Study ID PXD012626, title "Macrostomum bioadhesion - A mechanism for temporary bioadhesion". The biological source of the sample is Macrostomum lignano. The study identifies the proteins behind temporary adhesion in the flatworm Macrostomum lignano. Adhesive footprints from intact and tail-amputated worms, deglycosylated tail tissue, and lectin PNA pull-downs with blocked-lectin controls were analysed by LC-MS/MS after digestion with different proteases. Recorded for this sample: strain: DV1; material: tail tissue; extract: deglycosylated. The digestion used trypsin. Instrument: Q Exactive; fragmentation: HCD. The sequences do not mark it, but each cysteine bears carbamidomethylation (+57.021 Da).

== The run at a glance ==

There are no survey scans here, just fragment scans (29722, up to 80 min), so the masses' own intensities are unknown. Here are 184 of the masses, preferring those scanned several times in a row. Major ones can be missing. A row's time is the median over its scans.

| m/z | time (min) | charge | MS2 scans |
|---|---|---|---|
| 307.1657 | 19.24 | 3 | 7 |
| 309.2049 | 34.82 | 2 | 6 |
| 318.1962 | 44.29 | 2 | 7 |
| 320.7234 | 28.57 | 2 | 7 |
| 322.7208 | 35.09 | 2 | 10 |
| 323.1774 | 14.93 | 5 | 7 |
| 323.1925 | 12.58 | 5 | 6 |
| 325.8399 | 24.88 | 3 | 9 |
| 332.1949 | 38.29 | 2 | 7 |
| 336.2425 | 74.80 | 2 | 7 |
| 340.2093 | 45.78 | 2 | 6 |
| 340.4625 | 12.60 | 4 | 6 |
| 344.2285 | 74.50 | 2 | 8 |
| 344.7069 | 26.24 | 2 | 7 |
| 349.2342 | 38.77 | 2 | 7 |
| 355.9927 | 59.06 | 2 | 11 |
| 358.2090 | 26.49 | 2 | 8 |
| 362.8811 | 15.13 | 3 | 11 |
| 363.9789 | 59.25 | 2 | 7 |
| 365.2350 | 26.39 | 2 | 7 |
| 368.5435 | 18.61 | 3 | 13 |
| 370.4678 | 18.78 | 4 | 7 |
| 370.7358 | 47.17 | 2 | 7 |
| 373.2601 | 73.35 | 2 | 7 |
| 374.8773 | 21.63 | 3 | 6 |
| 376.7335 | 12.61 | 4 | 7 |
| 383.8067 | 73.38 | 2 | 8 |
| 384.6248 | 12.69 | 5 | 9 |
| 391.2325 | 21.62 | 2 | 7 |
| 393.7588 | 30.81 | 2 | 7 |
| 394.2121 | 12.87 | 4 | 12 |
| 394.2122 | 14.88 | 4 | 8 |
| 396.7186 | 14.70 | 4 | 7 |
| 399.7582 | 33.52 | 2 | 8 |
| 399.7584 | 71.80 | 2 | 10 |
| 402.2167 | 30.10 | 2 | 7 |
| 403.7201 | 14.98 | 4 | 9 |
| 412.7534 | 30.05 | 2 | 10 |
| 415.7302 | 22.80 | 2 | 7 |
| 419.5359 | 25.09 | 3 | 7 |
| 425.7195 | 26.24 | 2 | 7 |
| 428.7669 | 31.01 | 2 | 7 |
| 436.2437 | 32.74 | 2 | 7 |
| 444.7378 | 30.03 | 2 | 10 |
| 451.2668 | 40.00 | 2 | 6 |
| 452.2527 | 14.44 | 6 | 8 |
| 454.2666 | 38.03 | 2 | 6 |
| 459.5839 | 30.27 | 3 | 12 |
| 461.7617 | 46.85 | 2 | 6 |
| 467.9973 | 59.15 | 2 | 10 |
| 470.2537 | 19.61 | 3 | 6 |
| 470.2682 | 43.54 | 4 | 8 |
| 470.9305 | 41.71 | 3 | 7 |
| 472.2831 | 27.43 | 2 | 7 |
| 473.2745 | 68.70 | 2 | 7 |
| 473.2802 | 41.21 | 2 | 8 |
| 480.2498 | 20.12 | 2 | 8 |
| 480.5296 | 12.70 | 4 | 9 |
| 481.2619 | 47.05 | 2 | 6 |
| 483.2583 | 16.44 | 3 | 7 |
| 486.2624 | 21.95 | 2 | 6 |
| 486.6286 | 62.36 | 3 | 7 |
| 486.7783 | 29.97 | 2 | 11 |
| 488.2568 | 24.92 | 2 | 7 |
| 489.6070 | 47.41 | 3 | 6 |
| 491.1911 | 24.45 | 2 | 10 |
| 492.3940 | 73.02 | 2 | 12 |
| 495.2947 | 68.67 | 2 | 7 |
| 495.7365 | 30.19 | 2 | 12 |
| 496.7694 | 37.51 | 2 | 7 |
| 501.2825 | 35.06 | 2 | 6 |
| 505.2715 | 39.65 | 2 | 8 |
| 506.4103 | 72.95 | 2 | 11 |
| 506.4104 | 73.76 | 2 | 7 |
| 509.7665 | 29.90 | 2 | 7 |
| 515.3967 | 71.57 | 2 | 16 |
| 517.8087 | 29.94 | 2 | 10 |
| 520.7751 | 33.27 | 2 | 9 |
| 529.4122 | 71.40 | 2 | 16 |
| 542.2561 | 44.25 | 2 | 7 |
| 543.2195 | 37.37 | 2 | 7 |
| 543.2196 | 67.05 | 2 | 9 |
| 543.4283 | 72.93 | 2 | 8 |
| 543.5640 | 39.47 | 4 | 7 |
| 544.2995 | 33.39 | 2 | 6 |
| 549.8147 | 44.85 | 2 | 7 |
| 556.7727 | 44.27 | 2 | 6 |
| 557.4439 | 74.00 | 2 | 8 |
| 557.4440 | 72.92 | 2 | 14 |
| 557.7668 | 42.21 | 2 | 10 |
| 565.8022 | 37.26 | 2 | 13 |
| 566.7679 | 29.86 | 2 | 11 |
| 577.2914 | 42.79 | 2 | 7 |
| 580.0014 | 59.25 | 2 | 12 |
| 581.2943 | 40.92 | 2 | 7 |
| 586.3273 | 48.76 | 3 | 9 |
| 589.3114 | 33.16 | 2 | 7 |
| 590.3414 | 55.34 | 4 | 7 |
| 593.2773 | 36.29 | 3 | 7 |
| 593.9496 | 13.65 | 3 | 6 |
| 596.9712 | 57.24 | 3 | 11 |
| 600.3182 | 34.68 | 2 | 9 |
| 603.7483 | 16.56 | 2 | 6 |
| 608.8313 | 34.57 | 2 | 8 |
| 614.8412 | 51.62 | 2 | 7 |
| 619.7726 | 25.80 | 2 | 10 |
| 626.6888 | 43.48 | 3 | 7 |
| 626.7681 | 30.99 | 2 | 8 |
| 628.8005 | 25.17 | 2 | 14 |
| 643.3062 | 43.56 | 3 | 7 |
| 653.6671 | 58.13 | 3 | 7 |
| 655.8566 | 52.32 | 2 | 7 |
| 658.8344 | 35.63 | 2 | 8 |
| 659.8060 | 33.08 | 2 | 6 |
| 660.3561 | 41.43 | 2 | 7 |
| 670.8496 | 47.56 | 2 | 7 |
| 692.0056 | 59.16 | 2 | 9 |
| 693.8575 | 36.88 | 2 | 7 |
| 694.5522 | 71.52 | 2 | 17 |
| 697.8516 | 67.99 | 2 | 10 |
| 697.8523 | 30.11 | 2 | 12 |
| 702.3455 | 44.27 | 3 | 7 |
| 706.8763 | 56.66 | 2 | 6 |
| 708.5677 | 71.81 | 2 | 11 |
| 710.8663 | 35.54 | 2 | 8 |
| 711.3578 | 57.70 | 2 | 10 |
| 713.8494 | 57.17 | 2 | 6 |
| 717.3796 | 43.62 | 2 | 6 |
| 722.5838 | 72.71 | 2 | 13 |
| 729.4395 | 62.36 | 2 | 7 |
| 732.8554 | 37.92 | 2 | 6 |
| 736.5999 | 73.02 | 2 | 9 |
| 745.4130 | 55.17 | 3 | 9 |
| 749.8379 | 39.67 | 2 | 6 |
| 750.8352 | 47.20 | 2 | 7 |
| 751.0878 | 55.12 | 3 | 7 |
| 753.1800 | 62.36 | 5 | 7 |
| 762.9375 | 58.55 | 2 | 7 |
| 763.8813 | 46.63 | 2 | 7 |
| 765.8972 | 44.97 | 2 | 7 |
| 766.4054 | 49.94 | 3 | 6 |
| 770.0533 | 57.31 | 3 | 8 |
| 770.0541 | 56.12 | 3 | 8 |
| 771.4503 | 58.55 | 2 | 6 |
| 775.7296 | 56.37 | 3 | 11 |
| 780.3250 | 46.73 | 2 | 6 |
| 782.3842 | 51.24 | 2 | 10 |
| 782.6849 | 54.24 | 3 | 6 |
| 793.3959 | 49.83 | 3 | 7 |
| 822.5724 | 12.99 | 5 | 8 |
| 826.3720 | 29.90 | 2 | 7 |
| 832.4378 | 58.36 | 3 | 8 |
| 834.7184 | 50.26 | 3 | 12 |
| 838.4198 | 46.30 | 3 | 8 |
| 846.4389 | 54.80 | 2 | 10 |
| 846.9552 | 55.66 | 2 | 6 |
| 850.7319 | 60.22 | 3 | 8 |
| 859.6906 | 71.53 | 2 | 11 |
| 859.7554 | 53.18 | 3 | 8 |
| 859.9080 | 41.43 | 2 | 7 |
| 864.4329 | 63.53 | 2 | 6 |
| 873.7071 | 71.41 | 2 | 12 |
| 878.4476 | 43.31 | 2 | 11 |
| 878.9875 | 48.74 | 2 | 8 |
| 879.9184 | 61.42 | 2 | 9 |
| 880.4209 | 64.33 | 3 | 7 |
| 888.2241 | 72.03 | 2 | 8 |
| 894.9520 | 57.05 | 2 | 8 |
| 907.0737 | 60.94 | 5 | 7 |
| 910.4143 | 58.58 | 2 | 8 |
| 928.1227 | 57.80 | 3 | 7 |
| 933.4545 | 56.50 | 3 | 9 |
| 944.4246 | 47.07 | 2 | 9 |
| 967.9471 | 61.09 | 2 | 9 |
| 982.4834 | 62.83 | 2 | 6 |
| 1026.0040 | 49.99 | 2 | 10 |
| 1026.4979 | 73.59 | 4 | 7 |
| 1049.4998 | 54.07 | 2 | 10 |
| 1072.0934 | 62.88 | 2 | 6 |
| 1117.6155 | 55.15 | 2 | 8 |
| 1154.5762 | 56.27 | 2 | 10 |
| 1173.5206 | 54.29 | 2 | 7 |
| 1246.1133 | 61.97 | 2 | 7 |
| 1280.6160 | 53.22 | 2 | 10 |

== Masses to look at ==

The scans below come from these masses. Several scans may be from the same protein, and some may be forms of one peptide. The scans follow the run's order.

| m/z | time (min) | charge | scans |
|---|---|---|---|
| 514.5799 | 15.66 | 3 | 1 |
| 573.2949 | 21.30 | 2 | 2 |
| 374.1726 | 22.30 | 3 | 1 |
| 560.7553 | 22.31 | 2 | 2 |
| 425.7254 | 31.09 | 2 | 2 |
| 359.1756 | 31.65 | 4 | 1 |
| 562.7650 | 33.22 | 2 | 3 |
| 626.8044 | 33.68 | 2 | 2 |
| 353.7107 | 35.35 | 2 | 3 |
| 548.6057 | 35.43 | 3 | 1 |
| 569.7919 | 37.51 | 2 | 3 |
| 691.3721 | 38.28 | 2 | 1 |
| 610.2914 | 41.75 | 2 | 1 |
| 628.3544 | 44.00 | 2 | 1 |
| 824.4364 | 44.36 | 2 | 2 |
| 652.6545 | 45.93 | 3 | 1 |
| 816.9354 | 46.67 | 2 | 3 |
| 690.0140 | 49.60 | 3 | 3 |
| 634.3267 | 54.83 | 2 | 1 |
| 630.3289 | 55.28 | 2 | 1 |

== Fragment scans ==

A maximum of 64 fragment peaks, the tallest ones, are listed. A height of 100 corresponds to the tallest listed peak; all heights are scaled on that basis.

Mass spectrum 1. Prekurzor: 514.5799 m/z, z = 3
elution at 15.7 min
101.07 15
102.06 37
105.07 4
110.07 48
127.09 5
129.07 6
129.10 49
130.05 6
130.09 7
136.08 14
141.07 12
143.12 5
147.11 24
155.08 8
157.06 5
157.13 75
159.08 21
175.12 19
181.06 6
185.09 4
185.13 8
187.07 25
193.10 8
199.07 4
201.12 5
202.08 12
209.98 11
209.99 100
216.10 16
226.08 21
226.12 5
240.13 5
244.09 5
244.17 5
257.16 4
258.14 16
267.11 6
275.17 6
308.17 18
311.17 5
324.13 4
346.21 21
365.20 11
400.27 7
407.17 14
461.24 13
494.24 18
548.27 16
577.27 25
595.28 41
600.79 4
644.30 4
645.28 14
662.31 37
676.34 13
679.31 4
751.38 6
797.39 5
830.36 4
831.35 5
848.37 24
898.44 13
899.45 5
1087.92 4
Possible peptides:
1. AVHGETVGENSDAQK (very high)
Protein: GRIP domain-containing protein (A0A1I8GAL1)
Marked peaks:
| m/z | ion |
|---|---|
| 129.10 | y1-H2O |
| 110.07 | immonium H |
| 595.28 | b6 |
| 102.06 | immonium E |
| 662.31 | y6 |
| 577.27 | b6-H2O |
| 848.37 | y8 |
| 147.11 | y1 |
| 346.21 | y3 |
| 494.24 | b5 |
| 308.17 | b3 |
| 258.14 | y2-NH3 |
| 548.27 | y5 |
| 101.07 | immonium Q |
| 645.28 | y6-NH3 |
| 461.24 | y4 |
| 676.34 | b7-H2O |
| 365.20 | b4 |
| 130.09 | y1-NH3 |
| 751.38 | b8 |
| 275.17 | y2 |
| 831.35 | y8-NH3 |
| 143.12 | a2 |
| 644.30 | y6-H2O |
| 257.16 | y2-H2O |
| 324.13 | internal HGE |
| 830.36 | y8-H2O |

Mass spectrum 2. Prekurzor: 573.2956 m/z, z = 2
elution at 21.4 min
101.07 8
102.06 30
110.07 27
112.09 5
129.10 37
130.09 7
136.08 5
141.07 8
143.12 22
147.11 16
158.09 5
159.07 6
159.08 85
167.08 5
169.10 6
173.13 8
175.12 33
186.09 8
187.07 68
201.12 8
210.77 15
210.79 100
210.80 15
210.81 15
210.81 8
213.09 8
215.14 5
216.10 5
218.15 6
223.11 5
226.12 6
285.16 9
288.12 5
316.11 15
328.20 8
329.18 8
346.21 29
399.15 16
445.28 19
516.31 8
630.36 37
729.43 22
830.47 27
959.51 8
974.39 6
Possible peptides:
1. DAETVNAVQAK (very high)
Protein: Heterogeneous nuclear ribonucleoprotein A1 (A0A1I8G5D6)
Marked peaks:
| m/z | ion |
|---|---|
| 159.08 | a2 |
| 187.07 | b2 |
| 129.10 | y1-H2O |
| 630.36 | y6 |
| 102.06 | immonium E |
| 346.21 | y3 |
| 830.47 | y8 |
| 729.43 | y7 |
| 445.28 | y4 |
| 147.11 | y1 |
| 399.15 | b4-H2O |
| 316.11 | b3 |
| 285.16 | internal VNA |
| 329.18 | y3-NH3 |
| 201.12 | y2-NH3 |
| 516.31 | y5 |
| 328.20 | y3-H2O |
| 186.09 | internal NA |
| 101.07 | immonium Q |
| 959.51 | y9 |
| 130.09 | y1-NH3 |
| 218.15 | y2 |
| 288.12 | a3 |
| 158.09 | internal NA-CO |

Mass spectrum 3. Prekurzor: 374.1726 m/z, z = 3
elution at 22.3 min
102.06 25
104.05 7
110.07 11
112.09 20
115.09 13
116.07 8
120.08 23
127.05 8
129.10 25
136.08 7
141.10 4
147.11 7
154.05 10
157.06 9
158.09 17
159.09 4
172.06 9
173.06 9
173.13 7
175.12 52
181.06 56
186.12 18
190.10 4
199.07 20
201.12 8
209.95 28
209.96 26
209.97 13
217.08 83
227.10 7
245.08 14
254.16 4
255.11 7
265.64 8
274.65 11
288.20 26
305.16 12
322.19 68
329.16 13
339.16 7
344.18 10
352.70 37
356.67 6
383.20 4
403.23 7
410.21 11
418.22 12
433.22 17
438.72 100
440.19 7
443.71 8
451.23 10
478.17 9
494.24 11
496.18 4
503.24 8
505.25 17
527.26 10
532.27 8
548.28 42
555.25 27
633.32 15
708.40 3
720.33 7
Possible peptides:
1. DEGDRPEFR (very high)
Protein: Heterogeneous nuclear ribonucleoprotein A1 (A0A1I8G5D6)
Marked peaks:
| m/z | ion |
|---|---|
| 438.72 | y7(2+) |
| 217.08 | a2 |
| 322.19 | y2 |
| 175.12 | y1 |
| 548.28 | y4 |
| 352.70 | y5(2+) |
| 102.06 | immonium E |
| 120.08 | immonium F |
| 112.09 | immonium R-NH3 |
| 158.09 | y1-NH3 |
| 433.22 | y3-H2O |
| 245.08 | b2 |
| 329.16 | internal GDR |
| 305.16 | y2-NH3 |
| 274.65 | y4(2+) |
| 494.24 | y8-H2O(2+) |
| 410.21 | y6(2+) |
| 344.18 | y5-NH3(2+) |
| 451.23 | y3 |
| 173.06 | internal GD |
| 503.24 | y8(2+) |
| 265.64 | y4-H2O(2+) |
| 227.10 | internal PE |
| 254.16 | internal RP |
| 383.20 | internal RPE |

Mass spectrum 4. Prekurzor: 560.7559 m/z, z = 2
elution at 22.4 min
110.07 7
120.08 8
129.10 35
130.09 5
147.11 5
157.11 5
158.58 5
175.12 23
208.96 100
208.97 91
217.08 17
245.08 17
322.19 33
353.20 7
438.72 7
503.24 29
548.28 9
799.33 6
Same neutral mass as scan 3, in a different charge state and at about the same time. Shared peaks include that scan's b2, y1, y2, y4, y7(2+) and y8(2+).
Possible peptides:
1. DEGDRPEFR (very high)
Protein: Heterogeneous nuclear ribonucleoprotein A1 (A0A1I8G5D6)
Marked peaks:
| m/z | ion |
|---|---|
| 322.19 | y2 |
| 503.24 | y8(2+) |
| 175.12 | y1 |
| 217.08 | a2 |
| 245.08 | b2 |
| 548.28 | y4 |
| 120.08 | immonium F |
| 438.72 | y7(2+) |
| 799.33 | b7 |
| 157.11 | y1-H2O |

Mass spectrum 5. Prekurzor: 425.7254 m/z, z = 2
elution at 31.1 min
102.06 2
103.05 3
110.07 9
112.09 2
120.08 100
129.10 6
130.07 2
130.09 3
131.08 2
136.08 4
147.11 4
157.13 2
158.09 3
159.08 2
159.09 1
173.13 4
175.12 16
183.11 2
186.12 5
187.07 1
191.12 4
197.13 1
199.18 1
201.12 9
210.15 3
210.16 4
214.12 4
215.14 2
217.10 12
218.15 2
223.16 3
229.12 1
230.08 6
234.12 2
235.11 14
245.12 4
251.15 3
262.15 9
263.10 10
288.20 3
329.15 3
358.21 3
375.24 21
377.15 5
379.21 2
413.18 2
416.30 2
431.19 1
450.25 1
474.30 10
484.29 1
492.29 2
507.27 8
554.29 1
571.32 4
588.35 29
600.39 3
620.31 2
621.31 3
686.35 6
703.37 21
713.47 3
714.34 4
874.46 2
Possible peptides:
1. FDNVLSR (very high)
Protein: glycogenin glucosyltransferase (A0A1I8I0Q4)
Marked peaks:
| m/z | ion |
|---|---|
| 120.08 | immonium F |
| 588.35 | y5 |
| 375.24 | y3 |
| 703.37 | y6 |
| 175.12 | y1 |
| 235.11 | a2 |
| 263.10 | b2 |
| 474.30 | y4 |
| 201.12 | internal LS |
| 262.15 | y2 |
| 686.35 | y6-NH3 |
| 230.08 | internal DN |
| 377.15 | b3 |
| 186.12 | internal NV-CO |
| 571.32 | y5-NH3 |
| 245.12 | y2-NH3 |
| 173.13 | internal LS-CO |
| 214.12 | internal NV |
| 158.09 | y1-NH3 |
| 329.15 | internal DNV |
| 358.21 | y3-NH3 |
| 183.11 | internal LS-H2O |
| 112.09 | immonium R-NH3 |

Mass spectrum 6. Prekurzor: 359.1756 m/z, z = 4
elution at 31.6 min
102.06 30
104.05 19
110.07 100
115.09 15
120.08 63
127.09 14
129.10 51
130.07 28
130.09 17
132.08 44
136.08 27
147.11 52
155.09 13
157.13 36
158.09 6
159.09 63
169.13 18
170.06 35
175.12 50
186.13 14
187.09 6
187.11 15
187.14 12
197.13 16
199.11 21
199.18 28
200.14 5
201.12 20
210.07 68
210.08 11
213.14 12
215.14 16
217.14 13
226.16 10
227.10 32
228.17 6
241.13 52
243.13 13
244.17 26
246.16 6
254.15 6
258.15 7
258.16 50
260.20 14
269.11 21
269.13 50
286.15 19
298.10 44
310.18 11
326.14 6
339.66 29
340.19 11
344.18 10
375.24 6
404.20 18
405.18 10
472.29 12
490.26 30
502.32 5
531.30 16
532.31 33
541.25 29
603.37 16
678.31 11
Possible peptides:
1. WVPEIMHHCPK (very high)
Protein: POPLD domain-containing protein (A0A1I8IUB8)
Marked peaks:
| m/z | ion |
|---|---|
| 110.07 | immonium H |
| 159.09 | immonium W |
| 147.11 | y1 |
| 129.10 | y1-H2O |
| 258.16 | a2 |
| 102.06 | immonium E |
| 339.66 | y5(2+) |
| 541.25 | y4 |
| 244.17 | y2 |
| 104.05 | immonium M |
| 286.15 | b2 |
| 404.20 | y3 |
| 130.09 | y1-NH3 |
| 340.19 | internal PEI |
| 678.31 | y5 |
| 226.16 | y2-H2O |
| 405.18 | y6(2+) |

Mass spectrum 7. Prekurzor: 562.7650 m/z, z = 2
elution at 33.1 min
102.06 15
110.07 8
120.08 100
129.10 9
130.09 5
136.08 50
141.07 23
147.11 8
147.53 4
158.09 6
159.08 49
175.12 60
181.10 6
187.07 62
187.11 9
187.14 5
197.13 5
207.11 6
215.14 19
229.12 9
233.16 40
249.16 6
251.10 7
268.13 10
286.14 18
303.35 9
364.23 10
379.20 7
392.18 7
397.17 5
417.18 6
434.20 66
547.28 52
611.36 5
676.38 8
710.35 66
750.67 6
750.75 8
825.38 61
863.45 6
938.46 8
Possible peptides:
1. GEIDYLGSDR (very high)
Protein: glycogenin glucosyltransferase (A0A1I8I0Q4)
Marked peaks:
| m/z | ion |
|---|---|
| 434.20 | y4 |
| 710.35 | y6 |
| 187.07 | b2 |
| 825.38 | y7 |
| 175.12 | y1 |
| 547.28 | y5 |
| 136.08 | immonium Y |
| 159.08 | a2 |
| 102.06 | immonium E |
| 229.12 | internal ID |
| 938.46 | y8 |
| 392.18 | internal IDY |
| 158.09 | y1-NH3 |
| 417.18 | y4-NH3 |
| 397.17 | b4-H2O |

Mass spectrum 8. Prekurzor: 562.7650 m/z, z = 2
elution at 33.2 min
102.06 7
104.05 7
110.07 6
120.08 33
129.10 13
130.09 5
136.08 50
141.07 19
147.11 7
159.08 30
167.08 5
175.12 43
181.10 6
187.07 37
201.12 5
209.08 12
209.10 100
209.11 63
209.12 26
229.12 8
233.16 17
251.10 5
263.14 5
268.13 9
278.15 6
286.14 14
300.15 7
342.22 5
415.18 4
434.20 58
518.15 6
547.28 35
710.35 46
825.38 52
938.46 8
The same precursor as scan 7 and at about the same time. Shared peaks include scan 7's b2, y1, y4, y5, y6, y7 and y8.
Possible peptides:
1. GEIDYLGSDR (very high)
Protein: glycogenin glucosyltransferase (A0A1I8I0Q4)
Marked peaks:
| m/z | ion |
|---|---|
| 434.20 | y4 |
| 825.38 | y7 |
| 136.08 | immonium Y |
| 710.35 | y6 |
| 175.12 | y1 |
| 187.07 | b2 |
| 547.28 | y5 |
| 159.08 | a2 |
| 229.12 | internal ID |
| 938.46 | y8 |
| 300.15 | b3 |
| 102.06 | immonium E |
| 201.12 | internal ID-CO |
| 415.18 | b4 |

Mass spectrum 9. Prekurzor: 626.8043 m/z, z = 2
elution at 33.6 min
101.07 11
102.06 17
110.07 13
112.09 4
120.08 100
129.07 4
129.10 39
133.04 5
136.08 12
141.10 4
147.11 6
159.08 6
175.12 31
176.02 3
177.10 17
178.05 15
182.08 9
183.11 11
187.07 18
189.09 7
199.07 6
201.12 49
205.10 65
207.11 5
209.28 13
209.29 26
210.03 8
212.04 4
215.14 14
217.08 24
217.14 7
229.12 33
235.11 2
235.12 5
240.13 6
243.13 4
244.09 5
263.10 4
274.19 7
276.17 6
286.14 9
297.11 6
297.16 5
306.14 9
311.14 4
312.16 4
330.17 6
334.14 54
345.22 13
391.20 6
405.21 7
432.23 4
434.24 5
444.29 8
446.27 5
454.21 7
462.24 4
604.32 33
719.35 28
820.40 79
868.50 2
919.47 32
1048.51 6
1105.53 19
Possible peptides:
1. FGEVTDCVAVR (very high)
Protein: Heterogeneous nuclear ribonucleoprotein A1 (A0A1I8G5D6)
Marked peaks:
| m/z | ion |
|---|---|
| 120.08 | immonium F |
| 820.40 | y7 |
| 205.10 | b2 |
| 334.14 | b3 |
| 201.12 | internal VT |
| 229.12 | internal EV |
| 604.32 | y5 |
| 919.47 | y8 |
| 175.12 | y1 |
| 719.35 | y6 |
| 217.08 | internal TD |
| 1105.53 | y10 |
| 187.07 | internal GE |
| 102.06 | immonium E |
| 177.10 | a2 |
| 345.22 | y3 |
| 183.11 | internal VT-H2O |
| 286.14 | internal GEV |
| 306.14 | a3 |
| 444.29 | y4 |
| 189.09 | internal TD-CO |
| 274.19 | y2 |
| 159.08 | internal GE-CO |
| 1048.51 | y9 |
| 330.17 | internal EVT |
| 199.07 | internal TD-H2O |
| 133.04 | immonium C(cam) |
| 312.16 | internal EVT-H2O |
| 112.09 | immonium R-NH3 |

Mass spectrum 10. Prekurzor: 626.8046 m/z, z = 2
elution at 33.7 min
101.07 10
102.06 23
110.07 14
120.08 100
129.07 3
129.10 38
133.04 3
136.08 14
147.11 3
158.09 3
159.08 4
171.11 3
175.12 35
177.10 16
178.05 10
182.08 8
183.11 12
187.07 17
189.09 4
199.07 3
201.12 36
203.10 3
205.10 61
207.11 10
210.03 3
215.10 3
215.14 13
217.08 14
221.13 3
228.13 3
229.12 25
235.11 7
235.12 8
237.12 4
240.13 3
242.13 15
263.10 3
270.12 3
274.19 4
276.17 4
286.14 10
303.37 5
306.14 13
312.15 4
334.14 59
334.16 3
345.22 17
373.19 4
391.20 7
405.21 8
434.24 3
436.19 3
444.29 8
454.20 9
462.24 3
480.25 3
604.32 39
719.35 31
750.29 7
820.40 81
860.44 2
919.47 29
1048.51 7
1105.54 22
The same precursor as scan 9 and at about the same time. Shared peaks include scan 9's y3, y4, y5, y6, y7, y8, y9 and y10.
Possible peptides:
1. FGEVTDCVAVR (very high)
Protein: Heterogeneous nuclear ribonucleoprotein A1 (A0A1I8G5D6)
Marked peaks:
| m/z | ion |
|---|---|
| 120.08 | immonium F |
| 820.40 | y7 |
| 205.10 | b2 |
| 334.14 | b3 |
| 604.32 | y5 |
| 201.12 | internal VT |
| 175.12 | y1 |
| 719.35 | y6 |
| 919.47 | y8 |
| 229.12 | internal EV |
| 102.06 | immonium E |
| 1105.54 | y10 |
| 187.07 | internal GE |
| 345.22 | y3 |
| 177.10 | a2 |
| 217.08 | internal TD |
| 306.14 | a3 |
| 183.11 | internal VT-H2O |
| 286.14 | internal GEV |
| 444.29 | y4 |
| 1048.51 | y9 |
| 274.19 | y2 |
| 159.08 | internal GE-CO |
| 189.09 | internal TD-CO |
| 158.09 | y1-NH3 |
| 171.11 | internal VA |
| 133.04 | immonium C(cam) |
| 199.07 | internal TD-H2O |

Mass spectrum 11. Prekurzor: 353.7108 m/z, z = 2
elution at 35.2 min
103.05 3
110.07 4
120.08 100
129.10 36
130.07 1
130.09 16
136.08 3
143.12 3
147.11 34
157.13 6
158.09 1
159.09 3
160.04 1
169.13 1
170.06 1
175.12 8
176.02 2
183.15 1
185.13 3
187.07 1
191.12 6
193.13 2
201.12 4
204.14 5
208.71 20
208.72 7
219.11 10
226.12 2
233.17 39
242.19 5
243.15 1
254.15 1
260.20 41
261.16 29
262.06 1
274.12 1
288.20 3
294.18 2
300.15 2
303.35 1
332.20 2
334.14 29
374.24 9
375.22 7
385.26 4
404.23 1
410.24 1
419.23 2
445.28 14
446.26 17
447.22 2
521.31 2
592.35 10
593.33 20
Possible peptides: no peptide assigned

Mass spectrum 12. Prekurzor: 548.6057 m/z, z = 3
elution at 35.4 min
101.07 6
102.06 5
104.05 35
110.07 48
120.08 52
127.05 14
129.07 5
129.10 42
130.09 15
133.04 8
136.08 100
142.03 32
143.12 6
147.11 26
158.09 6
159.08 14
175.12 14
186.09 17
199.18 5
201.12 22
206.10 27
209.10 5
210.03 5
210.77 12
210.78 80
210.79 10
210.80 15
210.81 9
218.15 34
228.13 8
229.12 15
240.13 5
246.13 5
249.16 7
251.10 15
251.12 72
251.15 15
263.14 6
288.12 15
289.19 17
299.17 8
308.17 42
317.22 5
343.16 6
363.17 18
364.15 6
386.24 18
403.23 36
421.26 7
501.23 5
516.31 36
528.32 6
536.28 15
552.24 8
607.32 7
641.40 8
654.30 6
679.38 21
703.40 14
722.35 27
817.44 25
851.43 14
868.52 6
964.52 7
Possible peptides:
1. VAHLDADAGDYINAAK (very high)
Protein: TPR_REGION domain-containing protein (A0A1I8JL30)
Marked peaks:
| m/z | ion |
|---|---|
| 136.08 | immonium Y |
| 110.07 | immonium H |
| 129.10 | y1-H2O |
| 308.17 | b3 |
| 403.23 | y4 |
| 516.31 | y5 |
| 218.15 | y2 |
| 722.35 | b7 |
| 147.11 | y1 |
| 201.12 | y2-NH3 |
| 679.38 | y6 |
| 289.19 | y3 |
| 536.28 | b5 |
| 130.09 | y1-NH3 |
| 851.43 | y8 |
| 299.17 | internal INA |
| 607.32 | b6 |
| 421.26 | b4 |
| 143.12 | a2 |

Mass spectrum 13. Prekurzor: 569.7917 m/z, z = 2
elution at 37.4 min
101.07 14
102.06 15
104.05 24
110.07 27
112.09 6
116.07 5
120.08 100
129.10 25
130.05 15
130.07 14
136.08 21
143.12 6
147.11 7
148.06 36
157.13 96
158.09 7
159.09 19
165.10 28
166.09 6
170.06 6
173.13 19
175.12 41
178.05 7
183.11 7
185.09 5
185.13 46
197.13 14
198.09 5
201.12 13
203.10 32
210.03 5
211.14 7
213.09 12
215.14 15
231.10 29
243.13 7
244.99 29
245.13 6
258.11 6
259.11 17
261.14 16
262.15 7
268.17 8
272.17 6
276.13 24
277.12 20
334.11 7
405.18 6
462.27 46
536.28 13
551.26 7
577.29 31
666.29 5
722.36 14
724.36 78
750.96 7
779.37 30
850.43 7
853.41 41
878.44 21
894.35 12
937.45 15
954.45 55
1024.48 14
Possible peptides:
1. ALTEFDSISR (very high)
Protein: TPR_REGION domain-containing protein (A0A1I8JL30)
Marked peaks:
| m/z | ion |
|---|---|
| 120.08 | immonium F |
| 157.13 | a2 |
| 724.36 | y6 |
| 954.45 | y8 |
| 462.27 | y4 |
| 185.13 | b2 |
| 853.41 | y7 |
| 175.12 | y1 |
| 203.10 | internal TE-CO |
| 577.29 | y5 |
| 231.10 | internal TE |
| 277.12 | internal EF |
| 173.13 | internal SI-CO |
| 259.11 | internal EF-H2O |
| 102.06 | immonium E |
| 215.14 | internal LT |
| 197.13 | internal LT-H2O |
| 201.12 | internal SI |
| 213.09 | internal TE-H2O |
| 268.17 | b3-H2O |
| 183.11 | internal SI-H2O |
| 158.09 | y1-NH3 |
| 262.15 | y2 |
| 245.13 | y2-NH3 |
| 112.09 | immonium R-NH3 |

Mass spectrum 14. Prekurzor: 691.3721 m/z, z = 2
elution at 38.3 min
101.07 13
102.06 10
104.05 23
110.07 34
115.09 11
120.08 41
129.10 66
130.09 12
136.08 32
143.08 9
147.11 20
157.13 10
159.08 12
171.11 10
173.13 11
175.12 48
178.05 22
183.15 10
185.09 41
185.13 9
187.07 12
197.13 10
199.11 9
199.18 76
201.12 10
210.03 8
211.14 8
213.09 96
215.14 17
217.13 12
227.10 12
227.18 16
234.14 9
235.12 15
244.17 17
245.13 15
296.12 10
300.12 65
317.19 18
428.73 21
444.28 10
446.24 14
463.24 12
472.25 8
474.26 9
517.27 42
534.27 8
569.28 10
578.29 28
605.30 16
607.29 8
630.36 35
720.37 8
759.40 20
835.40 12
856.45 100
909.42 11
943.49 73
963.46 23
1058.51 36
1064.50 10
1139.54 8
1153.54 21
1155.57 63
Possible peptides:
1. LLPDSPELAEAAR (very high)
Protein: glycogenin glucosyltransferase (A0A1I8I0Q4)
Marked peaks:
| m/z | ion |
|---|---|
| 856.45 | y8 |
| 213.09 | internal PD |
| 199.18 | a2 |
| 943.49 | y9 |
| 300.12 | internal PDS |
| 1155.57 | y11 |
| 175.12 | y1 |
| 517.27 | y5 |
| 185.09 | internal SP |
| 1058.51 | y10 |
| 630.36 | y6 |
| 578.29 | y11(2+) |
| 428.73 | y8(2+) |
| 759.40 | y7 |
| 317.19 | y3 |
| 227.18 | b2 |
| 446.24 | y4 |
| 227.10 | internal PE |
| 463.24 | y9-H2O(2+) |
| 115.09 | internal AA-CO |
| 569.28 | y11-H2O(2+) |
| 157.13 | internal LA-CO |
| 183.15 | internal LP-CO |
| 102.06 | immonium E |
| 199.11 | internal PE-CO |
| 143.08 | internal AA |
| 185.13 | internal LA |
| 472.25 | y9(2+) |
| 211.14 | internal LP |

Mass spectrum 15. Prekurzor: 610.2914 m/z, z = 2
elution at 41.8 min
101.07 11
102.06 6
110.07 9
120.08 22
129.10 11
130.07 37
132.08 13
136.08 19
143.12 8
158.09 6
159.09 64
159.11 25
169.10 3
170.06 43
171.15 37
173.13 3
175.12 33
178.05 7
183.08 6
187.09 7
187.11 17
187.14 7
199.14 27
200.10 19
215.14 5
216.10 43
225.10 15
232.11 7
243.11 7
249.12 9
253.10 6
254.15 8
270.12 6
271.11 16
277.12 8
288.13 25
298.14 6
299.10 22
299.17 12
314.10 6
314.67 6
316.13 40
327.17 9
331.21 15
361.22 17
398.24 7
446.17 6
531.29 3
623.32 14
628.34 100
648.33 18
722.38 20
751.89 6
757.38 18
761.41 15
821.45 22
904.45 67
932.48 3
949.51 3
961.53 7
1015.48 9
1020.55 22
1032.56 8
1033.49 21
Possible peptides:
1. WEFEPAEGVR (very high)
Protein: Uncharacterized protein (BOX15_Mlig010385g1, A0A267FMQ7)
Marked peaks:
| m/z | ion |
|---|---|
| 628.34 | y6 |
| 904.45 | y8 |
| 159.09 | immonium W |
| 316.13 | b2 |
| 175.12 | y1 |
| 288.13 | a2 |
| 120.08 | immonium F |
| 1033.49 | y9 |
| 757.38 | y7 |
| 331.21 | y3 |
| 1015.48 | y9-H2O |
| 314.67 | y6(2+) |
| 102.06 | immonium E |
| 298.14 | internal EPA |
| 158.09 | y1-NH3 |
| 531.29 | y5 |

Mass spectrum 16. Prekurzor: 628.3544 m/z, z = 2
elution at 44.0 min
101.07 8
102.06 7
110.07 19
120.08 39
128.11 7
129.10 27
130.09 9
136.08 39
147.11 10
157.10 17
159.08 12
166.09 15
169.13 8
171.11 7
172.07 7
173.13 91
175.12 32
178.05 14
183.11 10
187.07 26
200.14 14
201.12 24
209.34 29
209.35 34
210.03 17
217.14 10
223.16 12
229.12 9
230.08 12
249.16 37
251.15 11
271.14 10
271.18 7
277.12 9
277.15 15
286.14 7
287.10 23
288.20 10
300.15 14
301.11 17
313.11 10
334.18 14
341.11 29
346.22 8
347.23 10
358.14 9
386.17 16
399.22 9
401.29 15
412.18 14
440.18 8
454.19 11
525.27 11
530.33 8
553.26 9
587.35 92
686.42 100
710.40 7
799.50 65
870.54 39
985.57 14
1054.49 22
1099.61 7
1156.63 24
Possible peptides:
1. VGNDALVGEIIR (very high)
Protein: Uncharacterized protein (BOX15_Mlig010385g1, A0A267FMQ7)
Marked peaks:
| m/z | ion |
|---|---|
| 686.42 | y6 |
| 587.35 | y5 |
| 799.50 | y7 |
| 870.54 | y8 |
| 175.12 | y1 |
| 129.10 | a2 |
| 1156.63 | y11 |
| 287.10 | internal GND |
| 301.11 | internal NDA |
| 157.10 | b2 |
| 386.17 | b4 |
| 401.29 | y3 |
| 985.57 | y9 |
| 300.15 | internal DAL |
| 271.14 | b3 |
| 288.20 | y2 |
| 358.14 | internal GNDA |
| 399.22 | internal DALV |
| 553.26 | b6-NH3 |
| 440.18 | b5-NH3 |
| 530.33 | y4 |
| 1099.61 | y10 |
| 102.06 | immonium E |
| 271.18 | y2-NH3 |
| 286.14 | internal VGE |

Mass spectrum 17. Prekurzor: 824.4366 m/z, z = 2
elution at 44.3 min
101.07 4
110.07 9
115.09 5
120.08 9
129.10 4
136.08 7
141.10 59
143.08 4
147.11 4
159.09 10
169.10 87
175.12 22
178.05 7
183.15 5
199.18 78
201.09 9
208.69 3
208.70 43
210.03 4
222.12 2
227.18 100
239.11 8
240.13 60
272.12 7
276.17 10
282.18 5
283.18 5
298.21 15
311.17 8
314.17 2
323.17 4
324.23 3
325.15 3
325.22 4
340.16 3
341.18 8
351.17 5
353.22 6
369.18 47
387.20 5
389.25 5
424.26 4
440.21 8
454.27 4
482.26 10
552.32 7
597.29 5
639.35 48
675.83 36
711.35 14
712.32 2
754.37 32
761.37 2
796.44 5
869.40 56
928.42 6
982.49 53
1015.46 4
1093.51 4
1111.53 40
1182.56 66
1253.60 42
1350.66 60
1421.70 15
Possible peptides:
1. ILAPAAEIDDSYITR (very high)
Protein: glycogenin glucosyltransferase (A0A1I8I0Q4)
Marked peaks:
| m/z | ion |
|---|---|
| 227.18 | b2 |
| 169.10 | internal AP |
| 199.18 | a2 |
| 1182.56 | y10 |
| 240.13 | internal APA |
| 1350.66 | y12 |
| 141.10 | internal AP-CO |
| 869.40 | y7 |
| 982.49 | y8 |
| 639.35 | y5 |
| 369.18 | internal PAAE |
| 1253.60 | y11 |
| 1111.53 | y9 |
| 675.83 | y12(2+) |
| 754.37 | y6 |
| 175.12 | y1 |
| 1421.70 | y13 |
| 298.21 | b3 |
| 711.35 | y13(2+) |
| 482.26 | internal PAAEI |
| 276.17 | y2 |
| 201.09 | internal AE |
| 311.17 | internal APAA |
| 136.08 | immonium Y |
| 272.12 | internal AAE |
| 552.32 | y4 |
| 353.22 | internal LAPA |
| 597.29 | internal PAAEID |
| 389.25 | y3 |
| 115.09 | internal AA-CO |
| 282.18 | internal LAP |
| 1093.51 | y9-H2O |
| 143.08 | internal AA |
| 314.17 | internal AEI |

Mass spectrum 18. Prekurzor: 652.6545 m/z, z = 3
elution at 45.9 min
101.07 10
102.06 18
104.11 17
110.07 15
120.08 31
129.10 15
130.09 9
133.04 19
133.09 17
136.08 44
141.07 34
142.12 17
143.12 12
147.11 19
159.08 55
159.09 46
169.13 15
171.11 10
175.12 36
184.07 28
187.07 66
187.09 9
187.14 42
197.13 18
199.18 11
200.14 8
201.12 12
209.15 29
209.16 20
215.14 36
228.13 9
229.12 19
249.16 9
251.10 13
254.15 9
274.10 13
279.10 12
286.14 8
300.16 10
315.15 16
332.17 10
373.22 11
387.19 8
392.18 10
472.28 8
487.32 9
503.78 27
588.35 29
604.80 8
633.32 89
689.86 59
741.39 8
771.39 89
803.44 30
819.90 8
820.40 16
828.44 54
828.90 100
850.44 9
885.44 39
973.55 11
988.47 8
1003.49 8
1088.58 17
Against scan 8, the neutral mass is about 831.43 Da heavier. Recurring here: scan 8's b2, b3 and y1.
Possible peptides:
1. GEIDYLGSDRFDNVLSR (very high)
Protein: glycogenin glucosyltransferase (A0A1I8I0Q4)
Marked peaks:
| m/z | ion |
|---|---|
| 828.90 | y14(2+) |
| 771.39 | y13(2+) |
| 633.32 | y11(2+) |
| 187.07 | b2 |
| 689.86 | y12(2+) |
| 159.08 | a2 |
| 136.08 | immonium Y |
| 885.44 | y15(2+) |
| 175.12 | y1 |
| 120.08 | immonium F |
| 588.35 | y5 |
| 503.78 | y8(2+) |
| 229.12 | internal ID |
| 102.06 | immonium E |
| 820.40 | y14-NH3(2+) |
| 251.10 | internal DY-CO |
| 201.12 | internal LS |
| 143.12 | internal LG-CO |
| 279.10 | internal DY |
| 392.18 | internal IDY |
| 300.16 | b3 |
| 171.11 | internal LG |
| 850.44 | y7 |
| 819.90 | y14-H2O(2+) |
| 604.80 | y10(2+) |

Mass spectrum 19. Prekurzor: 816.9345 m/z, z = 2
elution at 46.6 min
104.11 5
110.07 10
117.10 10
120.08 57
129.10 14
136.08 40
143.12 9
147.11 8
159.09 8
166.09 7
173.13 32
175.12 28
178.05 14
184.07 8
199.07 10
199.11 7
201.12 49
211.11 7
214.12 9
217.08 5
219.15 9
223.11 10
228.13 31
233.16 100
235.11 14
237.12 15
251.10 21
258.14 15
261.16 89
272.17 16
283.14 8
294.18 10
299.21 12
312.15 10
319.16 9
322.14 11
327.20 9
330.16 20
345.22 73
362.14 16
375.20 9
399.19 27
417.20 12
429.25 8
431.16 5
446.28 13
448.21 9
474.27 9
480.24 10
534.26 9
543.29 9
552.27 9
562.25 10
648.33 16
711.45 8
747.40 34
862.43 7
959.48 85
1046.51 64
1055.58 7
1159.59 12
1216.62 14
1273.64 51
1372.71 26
Possible peptides:
1. IFVGGLSPDVSTDGLR (very high)
Protein: Heterogeneous nuclear ribonucleoprotein A1 (A0A1I8G5D6)
Marked peaks:
| m/z | ion |
|---|---|
| 233.16 | a2 |
| 261.16 | b2 |
| 959.48 | y9 |
| 345.22 | y3 |
| 1046.51 | y10 |
| 120.08 | immonium F |
| 1273.64 | y13 |
| 201.12 | internal LS |
| 747.40 | y7 |
| 173.13 | internal LS-CO |
| 228.13 | internal GGL |
| 175.12 | y1 |
| 399.19 | internal SPDV |
| 1372.71 | y14 |
| 648.33 | y6 |
| 258.14 | internal GLS |
| 1216.62 | y12 |
| 446.28 | a5 |
| 1159.59 | y11 |
| 480.24 | y9(2+) |
| 199.07 | internal TD-H2O |
| 312.15 | internal PDV |
| 214.12 | internal VGG |
| 474.27 | b5 |
| 327.20 | internal VGGL |
| 543.29 | y5-H2O |
| 862.43 | y8 |
| 217.08 | internal TD |

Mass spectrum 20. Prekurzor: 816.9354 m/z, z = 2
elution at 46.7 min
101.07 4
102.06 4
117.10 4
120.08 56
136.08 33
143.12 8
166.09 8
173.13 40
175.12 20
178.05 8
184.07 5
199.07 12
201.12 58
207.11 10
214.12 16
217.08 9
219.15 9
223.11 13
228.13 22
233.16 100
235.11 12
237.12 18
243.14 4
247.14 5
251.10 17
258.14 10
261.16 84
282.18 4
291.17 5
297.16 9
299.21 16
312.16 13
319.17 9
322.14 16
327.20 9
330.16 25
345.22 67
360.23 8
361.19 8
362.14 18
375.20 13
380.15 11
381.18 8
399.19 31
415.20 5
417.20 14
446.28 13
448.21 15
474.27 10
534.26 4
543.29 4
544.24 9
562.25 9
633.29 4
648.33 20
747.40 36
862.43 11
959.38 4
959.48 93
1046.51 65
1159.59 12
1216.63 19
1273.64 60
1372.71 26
Same precursor as scan 19 and at about the same time. The peaks in common include scan 19's y7, y8, y9, y10, y11, y12, y13 and y14.
Possible peptides:
1. IFVGGLSPDVSTDGLR (very high)
Protein: Heterogeneous nuclear ribonucleoprotein A1 (A0A1I8G5D6)
Marked peaks:
| m/z | ion |
|---|---|
| 233.16 | a2 |
| 959.48 | y9 |
| 261.16 | b2 |
| 345.22 | y3 |
| 1046.51 | y10 |
| 1273.64 | y13 |
| 201.12 | internal LS |
| 120.08 | immonium F |
| 173.13 | internal LS-CO |
| 747.40 | y7 |
| 399.19 | internal SPDV |
| 1372.71 | y14 |
| 228.13 | internal GGL |
| 175.12 | y1 |
| 648.33 | y6 |
| 1216.63 | y12 |
| 214.12 | internal VGG |
| 312.16 | internal PDV |
| 446.28 | a5 |
| 1159.59 | y11 |
| 199.07 | internal TD-H2O |
| 862.43 | y8 |
| 258.14 | internal GLS |
| 474.27 | b5 |
| 219.15 | internal FV-CO |
| 327.20 | internal VGGL |
| 217.08 | internal TD |
| 361.19 | internal FVGG |
| 360.23 | b3 |
| 247.14 | internal FV |
| 543.29 | y5-H2O |

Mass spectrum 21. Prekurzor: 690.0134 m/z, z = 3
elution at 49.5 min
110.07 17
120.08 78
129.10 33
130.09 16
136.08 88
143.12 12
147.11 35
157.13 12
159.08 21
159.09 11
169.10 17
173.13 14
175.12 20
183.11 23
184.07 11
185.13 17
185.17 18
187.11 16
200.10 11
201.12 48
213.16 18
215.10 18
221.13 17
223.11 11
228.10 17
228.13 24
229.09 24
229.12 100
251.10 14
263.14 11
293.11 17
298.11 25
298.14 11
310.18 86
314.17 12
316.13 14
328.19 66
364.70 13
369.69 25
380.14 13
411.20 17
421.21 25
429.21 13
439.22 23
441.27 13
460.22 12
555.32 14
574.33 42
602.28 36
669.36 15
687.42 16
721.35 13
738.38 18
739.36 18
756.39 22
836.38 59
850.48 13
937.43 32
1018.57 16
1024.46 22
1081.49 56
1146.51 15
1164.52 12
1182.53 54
Possible peptides:
1. LAEMPAESGYPAYLGASLAR at M+1 (high)
Protein: Uncharacterized protein (BOX15_Mlig010385g1, A0A267FMQ7)
Marked peaks:
| m/z | ion |
|---|---|
| 136.08 | immonium Y |
| 574.33 | y6 |
| 175.12 | y1 |
| 185.13 | b2 |
| 1018.57 | y10 |
| 687.42 | y7 |
| 1146.51 | b11 |
| 850.48 | y8 |
| 157.13 | a2 |
| 314.17 | b3 |

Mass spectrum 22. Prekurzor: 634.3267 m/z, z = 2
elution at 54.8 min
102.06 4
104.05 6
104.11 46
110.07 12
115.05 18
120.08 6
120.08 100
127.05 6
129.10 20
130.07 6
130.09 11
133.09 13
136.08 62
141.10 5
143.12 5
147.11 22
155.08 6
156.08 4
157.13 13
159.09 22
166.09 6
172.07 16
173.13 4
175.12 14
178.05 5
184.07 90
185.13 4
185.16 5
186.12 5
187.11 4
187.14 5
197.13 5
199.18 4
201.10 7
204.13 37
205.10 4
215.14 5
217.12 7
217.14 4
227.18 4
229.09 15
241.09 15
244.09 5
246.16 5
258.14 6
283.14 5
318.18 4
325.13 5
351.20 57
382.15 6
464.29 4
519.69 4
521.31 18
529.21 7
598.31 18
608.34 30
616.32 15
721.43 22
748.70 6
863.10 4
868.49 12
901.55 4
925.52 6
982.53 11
Possible peptides:
1. GGGGGGGFLSGIFGK (very high)
Protein: TPR_REGION domain-containing protein (A0A1I8JL30)
Marked peaks:
| m/z | ion |
|---|---|
| 120.08 | immonium F |
| 351.20 | y3 |
| 204.13 | y2 |
| 608.34 | y6 |
| 721.43 | y7 |
| 147.11 | y1 |
| 129.10 | y1-H2O |
| 115.05 | b2 |
| 521.31 | y5 |
| 172.07 | b3 |
| 229.09 | b4 |
| 868.49 | y8 |
| 982.53 | y10 |
| 130.09 | y1-NH3 |
| 529.21 | b8-H2O |
| 201.10 | a4 |
| 382.15 | b7-H2O |
| 925.52 | y9 |
| 258.14 | internal LSG |
| 186.12 | y2-H2O |
| 325.13 | b6-H2O |
| 318.18 | internal GFL |
| 464.29 | y4 |
| 205.10 | internal GF |
| 187.11 | y2-NH3 |

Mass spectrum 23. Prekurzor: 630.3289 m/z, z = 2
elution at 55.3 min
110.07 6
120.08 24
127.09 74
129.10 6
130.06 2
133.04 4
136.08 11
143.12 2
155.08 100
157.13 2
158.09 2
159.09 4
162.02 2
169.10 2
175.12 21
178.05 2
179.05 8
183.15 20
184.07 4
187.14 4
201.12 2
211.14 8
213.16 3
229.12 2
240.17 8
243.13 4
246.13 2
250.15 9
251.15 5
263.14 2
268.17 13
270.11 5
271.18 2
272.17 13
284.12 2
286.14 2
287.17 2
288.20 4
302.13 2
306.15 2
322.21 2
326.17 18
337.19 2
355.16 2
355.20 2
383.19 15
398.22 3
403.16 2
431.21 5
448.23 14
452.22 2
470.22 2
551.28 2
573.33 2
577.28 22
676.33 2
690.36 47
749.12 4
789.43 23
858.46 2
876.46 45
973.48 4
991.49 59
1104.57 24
Possible peptides: unidentified
Seems to contain ions of: GPLDSVLECLR, 2+, precursor 629.83. Ions: b2 155.08, y1 175.12, b3 268.17, y2 288.20, b4 383.19, y3 448.23, b5 470.22, y4 577.28, y5 690.36, y6 789.43, y7 876.46, y8 991.49, y9 1104.57

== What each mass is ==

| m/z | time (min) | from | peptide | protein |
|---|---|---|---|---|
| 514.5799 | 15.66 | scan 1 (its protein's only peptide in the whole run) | AVHGETVGENSDAQK | GRIP domain-containing protein (A0A1I8GAL1) (rests on one peptide) |
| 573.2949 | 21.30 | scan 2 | DAETVNAVQAK | Heterogeneous nuclear ribonucleoprotein A1 (A0A1I8G5D6) |
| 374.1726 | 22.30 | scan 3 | DEGDRPEFR | Heterogeneous nuclear ribonucleoprotein A1 (A0A1I8G5D6) |
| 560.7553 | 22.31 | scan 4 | DEGDRPEFR | Heterogeneous nuclear ribonucleoprotein A1 (A0A1I8G5D6) |
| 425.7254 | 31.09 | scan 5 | FDNVLSR | glycogenin glucosyltransferase (A0A1I8I0Q4) |
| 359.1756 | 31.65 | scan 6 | WVPEIMHHCPK | POPLD domain-containing protein (A0A1I8IUB8) |
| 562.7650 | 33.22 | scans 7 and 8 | GEIDYLGSDR | glycogenin glucosyltransferase (A0A1I8I0Q4) |
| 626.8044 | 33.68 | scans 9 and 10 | FGEVTDCVAVR | Heterogeneous nuclear ribonucleoprotein A1 (A0A1I8G5D6) |
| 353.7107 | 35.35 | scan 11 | unknown | - |
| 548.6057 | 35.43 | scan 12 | VAHLDADAGDYINAAK | TPR_REGION domain-containing protein (A0A1I8JL30) |
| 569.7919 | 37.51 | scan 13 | ALTEFDSISR | TPR_REGION domain-containing protein (A0A1I8JL30) |
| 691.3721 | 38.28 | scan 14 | LLPDSPELAEAAR | glycogenin glucosyltransferase (A0A1I8I0Q4) |
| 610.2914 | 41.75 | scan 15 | WEFEPAEGVR | Uncharacterized protein (A0A267FMQ7) |
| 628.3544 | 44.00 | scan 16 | VGNDALVGEIIR | Uncharacterized protein (A0A267FMQ7) |
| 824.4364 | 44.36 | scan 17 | ILAPAAEIDDSYITR | glycogenin glucosyltransferase (A0A1I8I0Q4) |
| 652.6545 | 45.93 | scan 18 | GEIDYLGSDRFDNVLSR | glycogenin glucosyltransferase (A0A1I8I0Q4) |
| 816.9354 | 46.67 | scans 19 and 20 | IFVGGLSPDVSTDGLR | Heterogeneous nuclear ribonucleoprotein A1 (A0A1I8G5D6) |
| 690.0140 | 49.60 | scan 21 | LAEMPAESGYPAYLGASLAR at M+1 | Uncharacterized protein (A0A267FMQ7) |
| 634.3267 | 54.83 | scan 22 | GGGGGGGFLSGIFGK | TPR_REGION domain-containing protein (A0A1I8JL30) |
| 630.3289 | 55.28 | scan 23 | unknown | - |

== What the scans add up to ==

- Scans 2, 3, 4, 9, 10, 19 and 20: 4 peptides of Heterogeneous nuclear ribonucleoprotein A1 (A0A1I8G5D6). These scans cover residues 401-416, 422-432, 449-459 and 478-486 of its 651 residues.
- Scans 5, 7, 8, 14, 17 and 18: 5 peptides of glycogenin glucosyltransferase (A0A1I8I0Q4). These scans cover residues 227-239, 464-478 and 554-570 of its 577 residues.
- Scans 12, 13 and 22: 3 peptides of TPR_REGION domain-containing protein (A0A1I8JL30). These scans cover residues 20-34, 168-183 and 264-273 of its 297 residues.
- Scans 15, 16 and 21: 3 peptides of Uncharacterized protein (BOX15_Mlig010385g1, A0A267FMQ7). These scans cover residues 51-62, 139-148 and 371-390 of its 627 residues.